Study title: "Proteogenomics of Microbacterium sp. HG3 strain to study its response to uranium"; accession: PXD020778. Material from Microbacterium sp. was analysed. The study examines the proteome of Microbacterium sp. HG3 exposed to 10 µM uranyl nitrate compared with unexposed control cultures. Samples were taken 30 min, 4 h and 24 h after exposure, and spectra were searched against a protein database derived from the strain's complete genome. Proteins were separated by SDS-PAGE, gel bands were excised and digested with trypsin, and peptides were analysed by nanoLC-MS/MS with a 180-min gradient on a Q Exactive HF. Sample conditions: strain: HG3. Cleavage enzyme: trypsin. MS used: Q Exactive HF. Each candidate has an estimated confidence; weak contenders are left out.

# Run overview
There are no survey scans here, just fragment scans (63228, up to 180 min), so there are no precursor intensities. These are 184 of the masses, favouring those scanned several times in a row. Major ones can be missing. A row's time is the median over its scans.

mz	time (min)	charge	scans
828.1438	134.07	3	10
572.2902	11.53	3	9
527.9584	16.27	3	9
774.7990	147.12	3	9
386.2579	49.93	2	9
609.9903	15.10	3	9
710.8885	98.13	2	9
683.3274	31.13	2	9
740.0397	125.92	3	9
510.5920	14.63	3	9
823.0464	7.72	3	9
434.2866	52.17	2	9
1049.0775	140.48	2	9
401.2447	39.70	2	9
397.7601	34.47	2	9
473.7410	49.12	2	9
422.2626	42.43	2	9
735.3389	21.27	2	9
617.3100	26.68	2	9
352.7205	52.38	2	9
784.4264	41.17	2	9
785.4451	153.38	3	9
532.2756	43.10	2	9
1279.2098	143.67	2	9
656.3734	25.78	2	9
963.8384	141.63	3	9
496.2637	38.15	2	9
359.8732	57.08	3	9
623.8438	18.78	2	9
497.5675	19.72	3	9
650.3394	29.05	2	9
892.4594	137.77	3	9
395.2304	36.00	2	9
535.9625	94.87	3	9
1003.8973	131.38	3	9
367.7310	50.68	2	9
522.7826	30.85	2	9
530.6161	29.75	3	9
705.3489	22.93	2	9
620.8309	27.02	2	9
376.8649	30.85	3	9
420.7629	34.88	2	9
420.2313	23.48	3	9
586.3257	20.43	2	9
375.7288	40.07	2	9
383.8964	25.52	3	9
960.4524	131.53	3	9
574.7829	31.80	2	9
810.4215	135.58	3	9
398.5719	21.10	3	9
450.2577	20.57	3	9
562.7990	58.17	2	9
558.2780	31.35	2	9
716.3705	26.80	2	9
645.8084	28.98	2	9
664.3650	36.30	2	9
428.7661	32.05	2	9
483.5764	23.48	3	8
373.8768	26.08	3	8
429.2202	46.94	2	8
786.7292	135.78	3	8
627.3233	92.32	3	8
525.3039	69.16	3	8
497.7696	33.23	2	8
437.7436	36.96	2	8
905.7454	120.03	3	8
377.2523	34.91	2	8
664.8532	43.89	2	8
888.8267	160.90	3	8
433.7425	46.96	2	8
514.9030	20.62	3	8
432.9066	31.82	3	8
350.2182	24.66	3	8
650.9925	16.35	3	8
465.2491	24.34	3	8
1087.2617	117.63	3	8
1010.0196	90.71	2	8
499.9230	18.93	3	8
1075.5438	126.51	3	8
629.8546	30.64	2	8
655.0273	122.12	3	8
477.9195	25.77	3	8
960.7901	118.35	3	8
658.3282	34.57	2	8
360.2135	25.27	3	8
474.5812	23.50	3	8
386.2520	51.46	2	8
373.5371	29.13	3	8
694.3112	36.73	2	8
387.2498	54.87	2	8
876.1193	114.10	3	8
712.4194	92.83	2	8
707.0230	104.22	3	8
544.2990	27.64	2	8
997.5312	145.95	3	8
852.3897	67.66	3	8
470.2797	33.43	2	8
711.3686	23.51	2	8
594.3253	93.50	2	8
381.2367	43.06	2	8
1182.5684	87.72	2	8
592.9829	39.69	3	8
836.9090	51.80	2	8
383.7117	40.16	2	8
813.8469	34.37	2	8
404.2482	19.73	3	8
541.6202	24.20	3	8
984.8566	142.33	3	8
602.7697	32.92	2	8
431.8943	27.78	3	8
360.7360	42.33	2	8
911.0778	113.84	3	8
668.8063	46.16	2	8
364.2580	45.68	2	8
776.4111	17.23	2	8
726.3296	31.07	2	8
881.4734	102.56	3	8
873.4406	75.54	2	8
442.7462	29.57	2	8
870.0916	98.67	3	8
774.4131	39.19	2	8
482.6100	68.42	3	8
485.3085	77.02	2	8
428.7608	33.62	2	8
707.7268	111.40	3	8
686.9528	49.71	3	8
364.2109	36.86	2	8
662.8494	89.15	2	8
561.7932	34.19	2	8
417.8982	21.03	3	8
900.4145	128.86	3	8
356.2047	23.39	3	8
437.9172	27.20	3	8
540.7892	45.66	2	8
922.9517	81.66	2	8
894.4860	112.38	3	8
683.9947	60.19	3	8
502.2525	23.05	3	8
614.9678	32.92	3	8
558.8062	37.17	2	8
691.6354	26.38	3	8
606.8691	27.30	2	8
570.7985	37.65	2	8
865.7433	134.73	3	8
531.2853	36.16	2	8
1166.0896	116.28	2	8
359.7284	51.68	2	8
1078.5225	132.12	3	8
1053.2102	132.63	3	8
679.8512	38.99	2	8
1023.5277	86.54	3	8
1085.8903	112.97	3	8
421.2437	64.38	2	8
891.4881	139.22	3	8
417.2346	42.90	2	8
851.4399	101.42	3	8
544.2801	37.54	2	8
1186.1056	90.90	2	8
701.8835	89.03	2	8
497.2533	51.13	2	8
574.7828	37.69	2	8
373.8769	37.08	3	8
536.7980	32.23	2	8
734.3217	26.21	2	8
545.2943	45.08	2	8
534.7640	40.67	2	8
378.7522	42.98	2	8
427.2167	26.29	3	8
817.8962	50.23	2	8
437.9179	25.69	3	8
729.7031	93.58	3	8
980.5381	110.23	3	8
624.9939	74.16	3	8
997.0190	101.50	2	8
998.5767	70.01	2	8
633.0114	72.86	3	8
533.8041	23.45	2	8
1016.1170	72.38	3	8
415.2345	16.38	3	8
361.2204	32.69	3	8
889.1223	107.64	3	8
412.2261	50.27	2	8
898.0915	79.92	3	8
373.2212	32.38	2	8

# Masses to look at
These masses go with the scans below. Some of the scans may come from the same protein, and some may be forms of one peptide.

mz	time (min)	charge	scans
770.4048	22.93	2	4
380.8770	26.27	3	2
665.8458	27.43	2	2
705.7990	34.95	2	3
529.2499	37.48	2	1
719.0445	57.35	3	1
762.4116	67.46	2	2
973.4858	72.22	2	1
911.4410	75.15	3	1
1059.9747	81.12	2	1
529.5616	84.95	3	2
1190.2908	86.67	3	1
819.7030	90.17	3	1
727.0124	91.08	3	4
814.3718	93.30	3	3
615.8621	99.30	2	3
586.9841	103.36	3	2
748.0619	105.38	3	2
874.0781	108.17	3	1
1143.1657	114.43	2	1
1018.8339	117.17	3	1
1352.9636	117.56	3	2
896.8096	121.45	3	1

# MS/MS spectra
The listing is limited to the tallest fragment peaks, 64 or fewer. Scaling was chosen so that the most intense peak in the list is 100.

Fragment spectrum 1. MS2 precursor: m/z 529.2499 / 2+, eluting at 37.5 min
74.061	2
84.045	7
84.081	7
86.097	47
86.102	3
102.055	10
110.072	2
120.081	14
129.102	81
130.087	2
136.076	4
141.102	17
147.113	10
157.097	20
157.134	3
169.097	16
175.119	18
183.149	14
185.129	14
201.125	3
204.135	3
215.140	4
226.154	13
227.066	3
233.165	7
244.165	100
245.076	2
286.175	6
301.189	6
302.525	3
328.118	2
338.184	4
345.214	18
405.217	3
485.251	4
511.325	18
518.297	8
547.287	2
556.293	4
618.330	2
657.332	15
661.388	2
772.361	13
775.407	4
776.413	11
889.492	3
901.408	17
What each peak is: 175.119 y(1), 338.184 y(2), 485.251 y(3), 556.293 y(4), 657.332 y(5), 772.361 y(6), 901.408 y(7), 157.097 b(2), 129.102 a(2), 74.061 T immonium, 84.045 E-H2O immonium, 102.055 E immonium, 120.081 F immonium, 136.076 Y immonium
Call: GVEDTAFYR [0.99]
From: Malto-oligosyltrehalose synthase (treY, A0A2T7WHP6, Microbacterium testaceum)

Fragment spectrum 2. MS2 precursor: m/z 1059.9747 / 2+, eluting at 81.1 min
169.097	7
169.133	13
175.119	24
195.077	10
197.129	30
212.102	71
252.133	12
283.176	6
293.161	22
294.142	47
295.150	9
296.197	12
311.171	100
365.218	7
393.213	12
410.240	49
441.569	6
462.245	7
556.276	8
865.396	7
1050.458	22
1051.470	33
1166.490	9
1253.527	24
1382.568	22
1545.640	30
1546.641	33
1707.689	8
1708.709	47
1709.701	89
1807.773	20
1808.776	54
What each peak is: no ion series assigned
Call: no reliable match
Part of the spectrum fits: NPVVYYESDWGSEEWTR (2+, m/z 1058.97): 175.119 y(1), 212.102 b(2), 311.171 b(3), 410.240 b(4), 462.245 y(3), 1050.458 y(8), 1707.689 y(13)

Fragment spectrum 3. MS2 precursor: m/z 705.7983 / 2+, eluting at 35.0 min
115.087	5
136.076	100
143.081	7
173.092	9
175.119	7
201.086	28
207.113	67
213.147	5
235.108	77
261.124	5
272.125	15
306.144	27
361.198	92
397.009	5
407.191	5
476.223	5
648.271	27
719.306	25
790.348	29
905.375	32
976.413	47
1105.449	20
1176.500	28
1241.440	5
What each peak is: 175.119 y(1), 361.198 y(2), 476.223 y(3), 648.271 y(5), 719.306 y(6), 790.348 y(7), 905.375 y(8), 976.413 y(9), 1105.449 y(10), 1176.500 y(11), 235.108 b(2), 306.144 b(3), 207.113 a(2), 115.087 int. AA-CO, 143.081 int. AA, 173.092 int. AE-CO, 201.086 int. AE, 272.125 int. AAE, 136.076 Y immonium
Call: YAAEADAAGDDWR [0.99]

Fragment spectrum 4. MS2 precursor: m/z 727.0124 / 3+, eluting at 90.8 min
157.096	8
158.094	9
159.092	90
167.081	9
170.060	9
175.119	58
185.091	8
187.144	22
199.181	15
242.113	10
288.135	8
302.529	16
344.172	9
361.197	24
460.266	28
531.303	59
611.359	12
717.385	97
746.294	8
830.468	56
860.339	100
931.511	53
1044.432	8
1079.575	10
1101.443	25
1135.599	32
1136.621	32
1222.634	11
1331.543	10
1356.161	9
What each peak is: 175.119 y(1), 361.197 y(2), 460.266 y(3), 531.303 y(4), 717.385 y(5), 830.468 y(6), 931.511 y(7), 1135.599 y(9), 1222.634 y(10), 746.294 b(6), 860.339 b(7), 1044.432 b(9), 1101.443 b(10), 158.094 y(1)-NH3, 344.172 y(2)-NH3, 1331.543 b(12)-H2O, 157.096 int. PS-CO, 167.081 int. PS-H2O, 185.091 int. PS, 242.113 int. PSG, 159.092 W immonium
Call: SEERDENPSGFTLWAVWR [0.99]
From: Chlorite dismutase family protein (NMQ05_16305, A0ACD4B4R4, Microbacterium maritypicum)

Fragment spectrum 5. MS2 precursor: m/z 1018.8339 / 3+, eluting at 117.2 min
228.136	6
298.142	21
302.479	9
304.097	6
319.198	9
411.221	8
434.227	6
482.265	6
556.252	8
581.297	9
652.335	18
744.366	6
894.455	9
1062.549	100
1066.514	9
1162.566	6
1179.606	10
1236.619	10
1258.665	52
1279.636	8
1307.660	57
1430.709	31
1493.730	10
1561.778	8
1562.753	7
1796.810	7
What each peak is: 319.198 y(3), 434.227 y(4), 581.297 y(5), 652.335 y(6), 894.455 y(8), 1062.549 y(10), 1258.665 y(12), 1430.709 y(14), 1561.778 y(15), 556.252 b(5), 1066.514 b(9), 1179.606 b(10), 1236.619 b(11), 1307.660 b(12), 1493.730 b(13), 1796.810 b(16), 1162.566 b(10)-NH3, 228.136 int. NL, 298.142 int. PAE, 304.097 int. MGD, 482.265 int. PAEIA
Call: AFAEHPLWNLGAWMGDPVPAEIAFDTAK [0.99]

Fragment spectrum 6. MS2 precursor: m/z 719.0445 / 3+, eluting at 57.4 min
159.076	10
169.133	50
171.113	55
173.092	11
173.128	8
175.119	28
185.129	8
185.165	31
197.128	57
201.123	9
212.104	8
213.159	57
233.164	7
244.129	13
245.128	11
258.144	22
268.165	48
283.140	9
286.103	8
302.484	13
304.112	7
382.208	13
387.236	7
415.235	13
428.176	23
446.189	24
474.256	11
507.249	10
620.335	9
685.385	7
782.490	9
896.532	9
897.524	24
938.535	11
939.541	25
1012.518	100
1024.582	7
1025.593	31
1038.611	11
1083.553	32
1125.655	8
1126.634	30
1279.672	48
What each peak is: 175.119 y(1), 507.249 y(5), 620.335 y(6), 1012.518 y(10), 1083.553 y(11), 1279.672 y(13), 171.113 b(2), 258.144 b(3), 244.129 int. TAA, 268.165 int. PVA, 286.103 int. SDT-H2O, 304.112 int. SDT, 415.235 int. FPVA
Call: VASDTAAIFPVAPGTHIGTSSR [0.90]

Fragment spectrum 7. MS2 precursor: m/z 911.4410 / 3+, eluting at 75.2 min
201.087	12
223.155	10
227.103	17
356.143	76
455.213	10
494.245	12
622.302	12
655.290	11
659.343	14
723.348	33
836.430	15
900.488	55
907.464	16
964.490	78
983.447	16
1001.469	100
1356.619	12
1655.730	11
What each peak is: 494.245 y(4), 622.302 y(5), 723.348 y(6), 836.430 y(7), 907.464 y(8), 964.490 y(9), 1001.469 b(9), 1356.619 b(12), 1655.730 b(15), 900.488 y(9)-CH4SO, 983.447 b(9)-H2O, 223.155 a(2), 201.087 int. AE, 227.103 int. PE, 356.143 int. PEE, 455.213 int. PEEV, 655.290 int. PEEVAE
Call: HIATYDQATPEEVAEIGALTQTAM(ox)R [0.90]

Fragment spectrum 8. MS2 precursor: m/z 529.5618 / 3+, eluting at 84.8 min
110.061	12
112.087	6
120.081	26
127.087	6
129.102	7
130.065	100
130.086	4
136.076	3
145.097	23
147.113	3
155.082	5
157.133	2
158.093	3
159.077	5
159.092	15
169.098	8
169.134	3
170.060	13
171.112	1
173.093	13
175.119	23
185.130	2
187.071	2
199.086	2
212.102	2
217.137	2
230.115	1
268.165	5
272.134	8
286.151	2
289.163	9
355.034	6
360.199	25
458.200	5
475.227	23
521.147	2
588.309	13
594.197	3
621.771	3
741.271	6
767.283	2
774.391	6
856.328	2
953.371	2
What each peak is: no ion series assigned
Call: no reliable match

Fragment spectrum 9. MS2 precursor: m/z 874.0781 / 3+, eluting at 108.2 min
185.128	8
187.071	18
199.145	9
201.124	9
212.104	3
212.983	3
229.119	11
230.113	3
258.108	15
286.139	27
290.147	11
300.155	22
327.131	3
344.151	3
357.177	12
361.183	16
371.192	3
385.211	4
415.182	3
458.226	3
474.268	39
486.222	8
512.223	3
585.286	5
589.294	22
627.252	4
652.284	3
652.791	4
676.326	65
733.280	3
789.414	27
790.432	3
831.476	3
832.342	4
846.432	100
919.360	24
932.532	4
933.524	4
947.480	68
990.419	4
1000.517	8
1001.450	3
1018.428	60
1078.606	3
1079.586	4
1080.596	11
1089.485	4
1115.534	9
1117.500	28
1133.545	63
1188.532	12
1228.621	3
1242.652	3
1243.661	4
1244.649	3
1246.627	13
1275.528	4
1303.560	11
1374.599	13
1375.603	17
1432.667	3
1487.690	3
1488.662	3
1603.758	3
What each peak is: 290.147 y(2), 361.183 y(3), 474.268 y(4), 589.294 y(5), 676.326 y(6), 789.414 y(7), 846.432 y(8), 947.480 y(9), 1133.545 y(11), 1246.627 y(12), 512.223 b(4), 627.252 b(5), 919.360 b(7), 1018.428 b(8), 1117.500 b(9), 1188.532 b(10), 1303.560 b(11), 652.284 b(11)++, 1374.599 b(12), 1487.690 b(13), 1115.534 y(11)-H2O, 1228.621 y(12)-H2O, 185.128 int. AL, 187.071 int. AD, 199.145 int. VV, 201.124 int. IS, 212.104 int. ATG-H2O, 229.119 int. EV, 230.113 int. ATG, 258.108 int. ADA, 286.139 int. VAD, 300.155 int. DAL, 357.177 int. VADA, 371.192 int. ADAL, 385.211 int. VVAD, 415.182 int. DALD, 652.791 b(11)++ M+1, 1375.603 b(12) M+1
Call: WSTHDYEVVADALDATGISDLADR [0.99]
From: ABC transporter ATP-binding protein (NMQ05_01610, A0ACD4B6V6, Microbacterium maritypicum)

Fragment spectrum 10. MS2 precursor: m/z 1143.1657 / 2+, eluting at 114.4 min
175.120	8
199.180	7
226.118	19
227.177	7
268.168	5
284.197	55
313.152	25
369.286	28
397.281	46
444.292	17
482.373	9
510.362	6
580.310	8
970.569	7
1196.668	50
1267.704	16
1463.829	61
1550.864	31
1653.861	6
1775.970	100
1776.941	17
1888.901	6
What each peak is: 175.120 y(1), 444.292 y(4), 970.569 y(10), 1196.668 y(12), 1267.704 y(13), 1463.829 y(15), 1550.864 y(16), 1775.970 y(18), 227.177 b(2), 284.197 b(3), 397.281 b(4), 510.362 b(5), 199.180 a(2), 369.286 a(4), 482.373 a(5), 226.118 int. PQ, 268.168 int. PVA, 313.152 int. PQS, 580.310 int. PQSPVA
Call: ILGLLPQSPVAPEGIAVADLVGR [0.99]
From: ABC transporter ATP-binding protein (NMQ05_01610, A0ACD4B6V6, Microbacterium maritypicum)

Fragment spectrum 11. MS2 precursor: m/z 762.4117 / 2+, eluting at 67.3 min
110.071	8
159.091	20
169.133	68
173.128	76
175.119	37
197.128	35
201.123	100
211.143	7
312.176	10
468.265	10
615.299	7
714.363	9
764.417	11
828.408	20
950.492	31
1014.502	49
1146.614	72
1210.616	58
What each peak is: 175.119 y(1), 312.176 y(2), 468.265 y(4), 615.299 y(5), 714.363 y(6), 828.408 y(7), 1014.502 y(8), 1210.616 y(10), 201.123 b(2), 764.417 y(7)-CH4SO, 950.492 y(8)-CH4SO, 1146.614 y(10)-CH4SO, 173.128 a(2), 169.133 int. PV-CO, 197.128 int. PV, 211.143 int. LP, 110.071 H immonium, 159.091 W immonium
Call: SLLPVWNVM(ox)GVHR [0.99]
From: Chlorite dismutase family protein (NMQ05_16305, A0ACD4B4R4, Microbacterium maritypicum)

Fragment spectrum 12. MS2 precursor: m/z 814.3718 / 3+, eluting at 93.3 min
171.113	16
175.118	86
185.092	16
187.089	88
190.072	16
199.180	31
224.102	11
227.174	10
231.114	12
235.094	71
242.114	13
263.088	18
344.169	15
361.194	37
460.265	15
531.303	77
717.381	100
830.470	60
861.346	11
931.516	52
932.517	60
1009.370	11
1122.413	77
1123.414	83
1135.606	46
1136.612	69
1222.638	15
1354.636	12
Relative to scan 4, the neutral mass is about 262.08 Da heavier. Recurring here: scan 4's y(2), y(3), y(4), y(5), y(6), y(7), y(9) and y(10). Moved by the same mass: scan 4's b(7) to 1122.413 (b(9) here).
What each peak is: 175.118 y(1), 361.194 y(2), 460.265 y(3), 531.303 y(4), 717.381 y(5), 830.470 y(6), 931.516 y(7), 1135.606 y(9), 1222.638 y(10), 263.088 b(2), 1122.413 b(9), 344.169 y(2)-NH3, 235.094 a(2), 171.113 int. AV, 185.092 int. PS, 224.102 int. PSG-H2O, 242.114 int. PSG, 932.517 y(7) M+1, 1123.414 b(9) M+1
Call: MMSEERDENPSGFTLWAVWR [0.99]
From: Chlorite dismutase family protein (NMQ05_16305, A0ACD4B4R4, Microbacterium maritypicum)

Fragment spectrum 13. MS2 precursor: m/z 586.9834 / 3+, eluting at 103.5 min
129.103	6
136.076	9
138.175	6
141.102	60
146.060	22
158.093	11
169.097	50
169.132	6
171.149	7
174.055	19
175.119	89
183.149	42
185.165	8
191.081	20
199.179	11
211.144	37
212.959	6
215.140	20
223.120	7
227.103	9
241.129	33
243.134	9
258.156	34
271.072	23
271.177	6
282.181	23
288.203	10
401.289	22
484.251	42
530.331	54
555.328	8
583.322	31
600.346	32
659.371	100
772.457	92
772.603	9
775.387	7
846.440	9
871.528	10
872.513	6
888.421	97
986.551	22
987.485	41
What each peak is: no ion series assigned
Call: unidentified

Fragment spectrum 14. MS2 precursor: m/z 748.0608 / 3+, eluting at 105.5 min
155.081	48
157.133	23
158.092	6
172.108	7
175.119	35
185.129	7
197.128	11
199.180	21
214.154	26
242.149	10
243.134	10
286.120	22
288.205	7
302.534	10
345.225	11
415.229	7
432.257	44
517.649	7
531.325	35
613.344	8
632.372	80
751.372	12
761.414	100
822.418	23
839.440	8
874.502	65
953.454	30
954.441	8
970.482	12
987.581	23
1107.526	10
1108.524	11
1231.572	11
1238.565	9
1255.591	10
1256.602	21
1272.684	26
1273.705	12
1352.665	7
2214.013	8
What each peak is: 175.119 y(1), 288.205 y(2), 345.225 y(3), 432.257 y(4), 531.325 y(5), 632.372 y(6), 761.414 y(7), 874.502 y(8), 987.581 y(9), 242.149 b(2), 839.440 b(7), 970.482 b(8), 1255.591 b(11), 158.092 y(1)-NH3, 415.229 y(4)-NH3, 751.372 b(6)-NH3, 822.418 b(7)-NH3, 953.454 b(8)-NH3, 1107.526 b(10)-NH3, 1238.565 b(11)-NH3, 214.154 a(2), 155.081 int. PG, 243.134 int. LE, 286.120 int. MPG, 1108.524 b(10)-NH3 M+1
Call: QLLFEHAMPGMLLETVSGIR [0.99]
From: Cytidine deaminase (F6W70_15160, A0AAD3ZY65, Microbacterium maritypicum)

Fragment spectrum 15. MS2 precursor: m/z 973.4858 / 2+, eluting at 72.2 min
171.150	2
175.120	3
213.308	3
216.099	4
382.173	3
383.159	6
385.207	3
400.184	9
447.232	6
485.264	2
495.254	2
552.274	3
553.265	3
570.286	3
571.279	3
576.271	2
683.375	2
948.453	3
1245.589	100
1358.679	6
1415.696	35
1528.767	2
What each peak is: 175.120 y(1), 447.232 y(4), 576.271 y(5), 948.453 y(8), 1245.589 y(11), 1358.679 y(12), 1415.696 y(13), 1528.767 y(14), 216.099 b(2), 400.184 b(4)-H2O, 570.286 b(6)-H2O, 571.279 b(6)-NH3, 683.375 b(7)-H2O
Call: QSTTIGIPAEQMIESANR [0.99]

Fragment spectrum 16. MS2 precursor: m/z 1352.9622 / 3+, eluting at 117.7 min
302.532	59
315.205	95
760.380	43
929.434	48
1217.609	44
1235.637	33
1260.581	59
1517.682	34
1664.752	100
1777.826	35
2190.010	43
What each peak is: 929.434 y(7), 1260.581 y(10), 1517.682 y(12), 1664.752 y(13), 1777.826 y(14), 2190.010 y(18)
Call: LEKGEATDETGTSITFWPDAEIFQETTEFDYDTLR via the M+1 peak [0.60]

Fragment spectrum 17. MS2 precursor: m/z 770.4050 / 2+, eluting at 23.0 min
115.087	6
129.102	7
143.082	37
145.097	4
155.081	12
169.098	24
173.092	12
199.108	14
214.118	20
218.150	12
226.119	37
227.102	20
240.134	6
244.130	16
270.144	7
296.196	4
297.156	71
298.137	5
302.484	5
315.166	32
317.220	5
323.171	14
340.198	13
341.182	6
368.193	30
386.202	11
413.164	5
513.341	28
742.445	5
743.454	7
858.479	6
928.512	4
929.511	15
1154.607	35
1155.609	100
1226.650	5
What each peak is: 218.150 y(2), 317.220 y(3), 513.341 y(5), 742.445 y(8), 928.512 y(10), 1154.607 y(12), 143.082 b(2), 214.118 b(3), 315.166 b(4), 386.202 b(5), 129.102 y(1)-H2O, 297.156 b(4)-H2O, 368.193 b(5)-H2O, 115.087 a(2), 145.097 int. AT-CO, 155.081 int. AT-H2O, 169.098 int. AP, 173.092 int. AT, 199.108 int. PE-CO, 226.119 int. AAT-H2O, 227.102 int. PE, 244.130 int. AAT, 270.144 int. TAP, 296.196 int. PVV, 341.182 int. ATAP, 413.164 int. PEAD
Call: AAATAPEADGTAPVVAK [0.99]

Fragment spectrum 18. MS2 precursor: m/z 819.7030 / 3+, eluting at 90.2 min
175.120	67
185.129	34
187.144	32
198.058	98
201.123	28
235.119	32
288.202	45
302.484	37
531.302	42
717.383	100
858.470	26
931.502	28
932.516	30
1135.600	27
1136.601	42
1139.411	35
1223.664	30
Against scan 12, this peptide measures about 15.99 Da heavier. Recurring here: scan 12's y(1), y(4), y(5), y(7) and y(9).
What each peak is: 175.120 y(1), 531.302 y(4), 717.383 y(5), 931.502 y(7), 1135.600 y(9)
Call: M(ox)MSEERDENPSGFTLWAVWR [0.55]; else MM(ox)SEERDENPSGFTLWAVWR [0.35]
Too few site-determining ions to place the modification firmly.
From: Chlorite dismutase family protein (NMQ05_16305, A0ACD4B4R4, Microbacterium maritypicum)

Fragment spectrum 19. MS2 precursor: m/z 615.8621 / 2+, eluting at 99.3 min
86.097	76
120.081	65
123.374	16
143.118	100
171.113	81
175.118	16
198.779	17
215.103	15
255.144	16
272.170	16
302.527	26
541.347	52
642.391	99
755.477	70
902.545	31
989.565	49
What each peak is: 175.118 y(1), 272.170 y(2), 541.347 y(5), 642.391 y(6), 755.477 y(7), 902.545 y(8), 989.565 y(9), 171.113 b(2), 255.144 y(2)-NH3, 143.118 a(2), 86.097 L/I immonium, 120.081 F immonium
Call: GIASFLTGVLPR [0.99]

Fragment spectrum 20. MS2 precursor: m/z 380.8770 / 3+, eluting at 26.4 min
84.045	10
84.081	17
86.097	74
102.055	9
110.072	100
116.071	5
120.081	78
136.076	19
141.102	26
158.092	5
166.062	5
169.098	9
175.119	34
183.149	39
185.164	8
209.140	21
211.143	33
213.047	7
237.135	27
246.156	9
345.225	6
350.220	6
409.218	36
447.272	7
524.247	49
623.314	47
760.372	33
What each peak is: 175.119 y(1), 409.218 y(3), 524.247 y(4), 623.314 y(5), 760.372 y(6), 169.098 b(2), 158.092 y(1)-NH3, 141.102 a(2), 183.149 int. PL-CO, 209.140 int. VH-CO, 211.143 int. PL, 237.135 int. VH, 350.220 int. LVH, 447.272 int. PLVH, 86.097 L/I immonium, 110.072 H immonium, 136.076 Y immonium
Call: APLVHVDAYR [0.99]
From: tRNA threonylcarbamoyladenosine biosynthesis protein TsaE (MLI01_28870, A0A4Y4BB54, Microbacterium maritypicum)

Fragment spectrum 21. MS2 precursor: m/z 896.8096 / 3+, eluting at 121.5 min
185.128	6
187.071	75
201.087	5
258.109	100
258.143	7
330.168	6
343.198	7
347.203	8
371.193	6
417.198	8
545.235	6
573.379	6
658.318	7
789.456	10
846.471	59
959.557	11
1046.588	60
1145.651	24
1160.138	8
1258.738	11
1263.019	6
What each peak is: 347.203 y(3), 573.379 y(5), 789.456 y(7), 846.471 y(8), 959.557 y(9), 1046.588 y(10), 1145.651 y(11), 1258.738 y(12), 187.071 b(2), 258.109 b(3), 371.193 b(4), 343.198 y(6)-NH3++, 185.128 int. AL, 201.087 int. EA, 258.143 int. SLG, 330.168 int. TLD, 417.198 int. STLD, 545.235 int. WDDK
Call: GEALSTLDVWDDKLVSLGSEIITAR [0.90]

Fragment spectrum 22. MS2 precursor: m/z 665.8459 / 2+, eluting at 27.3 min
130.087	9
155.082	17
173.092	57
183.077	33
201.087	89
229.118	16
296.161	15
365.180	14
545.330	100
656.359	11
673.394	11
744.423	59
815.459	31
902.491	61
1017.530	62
What each peak is: 545.330 y(5), 673.394 y(6), 744.423 y(7), 815.459 y(8), 902.491 y(9), 1017.530 y(10), 201.087 b(2), 130.087 y(1)-NH3, 656.359 y(6)-NH3, 183.077 b(2)-H2O, 296.161 b(3)-H2O, 173.092 a(2), 229.118 int. LD
Call: EALDSAAQPSTLK [0.99]

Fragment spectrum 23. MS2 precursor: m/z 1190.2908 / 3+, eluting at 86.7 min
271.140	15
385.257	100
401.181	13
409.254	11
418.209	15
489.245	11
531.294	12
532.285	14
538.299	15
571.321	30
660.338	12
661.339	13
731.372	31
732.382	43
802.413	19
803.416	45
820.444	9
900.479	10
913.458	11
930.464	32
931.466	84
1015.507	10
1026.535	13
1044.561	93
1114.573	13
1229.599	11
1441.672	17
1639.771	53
What each peak is: 385.257 y(3), 571.321 y(5), 900.479 y(8), 1015.507 y(9), 1114.573 y(10), 1229.599 y(11), 1441.672 y(13), 1639.771 y(15), 538.299 b(5)
Call: LVSHTLSIGPVRVPEGSSLPTPDDVDTLDADPLR [0.90]

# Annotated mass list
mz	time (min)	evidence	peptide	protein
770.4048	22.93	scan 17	AAATAPEADGTAPVVAK	-
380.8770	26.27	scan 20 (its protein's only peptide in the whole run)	APLVHVDAYR	tRNA threonylcarbamoyladenosine biosynthesis protein TsaE (A0A4Y4BB54) (rests on one peptide)
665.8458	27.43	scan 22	EALDSAAQPSTLK	-
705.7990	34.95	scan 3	YAAEADAAGDDWR	-
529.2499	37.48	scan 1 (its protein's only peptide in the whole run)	GVEDTAFYR	treY (rests on one peptide)
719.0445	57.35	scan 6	VASDTAAIFPVAPGTHIGTSSR	-
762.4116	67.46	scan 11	SLLPVWNVM(ox)GVHR	Chlorite dismutase family protein (A0ACD4B4R4)
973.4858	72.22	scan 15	QSTTIGIPAEQMIESANR	-
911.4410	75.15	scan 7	HIATYDQATPEEVAEIGALTQTAM(ox)R	-
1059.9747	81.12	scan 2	unassigned	-
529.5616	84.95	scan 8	unassigned	-
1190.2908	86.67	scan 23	LVSHTLSIGPVRVPEGSSLPTPDDVDTLDADPLR	-
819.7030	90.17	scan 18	M(ox)MSEERDENPSGFTLWAVWR (site uncertain)	Chlorite dismutase family protein (A0ACD4B4R4)
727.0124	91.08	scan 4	SEERDENPSGFTLWAVWR	Chlorite dismutase family protein (A0ACD4B4R4)
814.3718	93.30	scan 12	MMSEERDENPSGFTLWAVWR	Chlorite dismutase family protein (A0ACD4B4R4)
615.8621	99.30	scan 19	GIASFLTGVLPR	-
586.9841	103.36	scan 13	unassigned	-
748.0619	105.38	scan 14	QLLFEHAMPGMLLETVSGIR	Cytidine deaminase (A0AAD3ZY65)
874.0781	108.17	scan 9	WSTHDYEVVADALDATGISDLADR	ABC transporter ATP-binding protein (A0ACD4B6V6)
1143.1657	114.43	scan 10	ILGLLPQSPVAPEGIAVADLVGR	ABC transporter ATP-binding protein (A0ACD4B6V6)
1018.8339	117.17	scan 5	AFAEHPLWNLGAWMGDPVPAEIAFDTAK	-
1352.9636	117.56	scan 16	LEKGEATDETGTSITFWPDAEIFQETTEFDYDTLR via the M+1 peak (uncertain)	-
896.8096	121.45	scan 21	GEALSTLDVWDDKLVSLGSEIITAR	-

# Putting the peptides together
- Scans 4, 11, 12 and 18: 3 peptides of Chlorite dismutase family protein (NMQ05_16305, A0ACD4B4R4, Microbacterium maritypicum). These scans cover residues 1-20 and 91-103 of its 226 residues.
- Scans 9 and 10: 2 peptides of ABC transporter ATP-binding protein (NMQ05_01610, A0ACD4B6V6, Microbacterium maritypicum). These scans cover residues 81-103 and 115-138 of its 266 residues.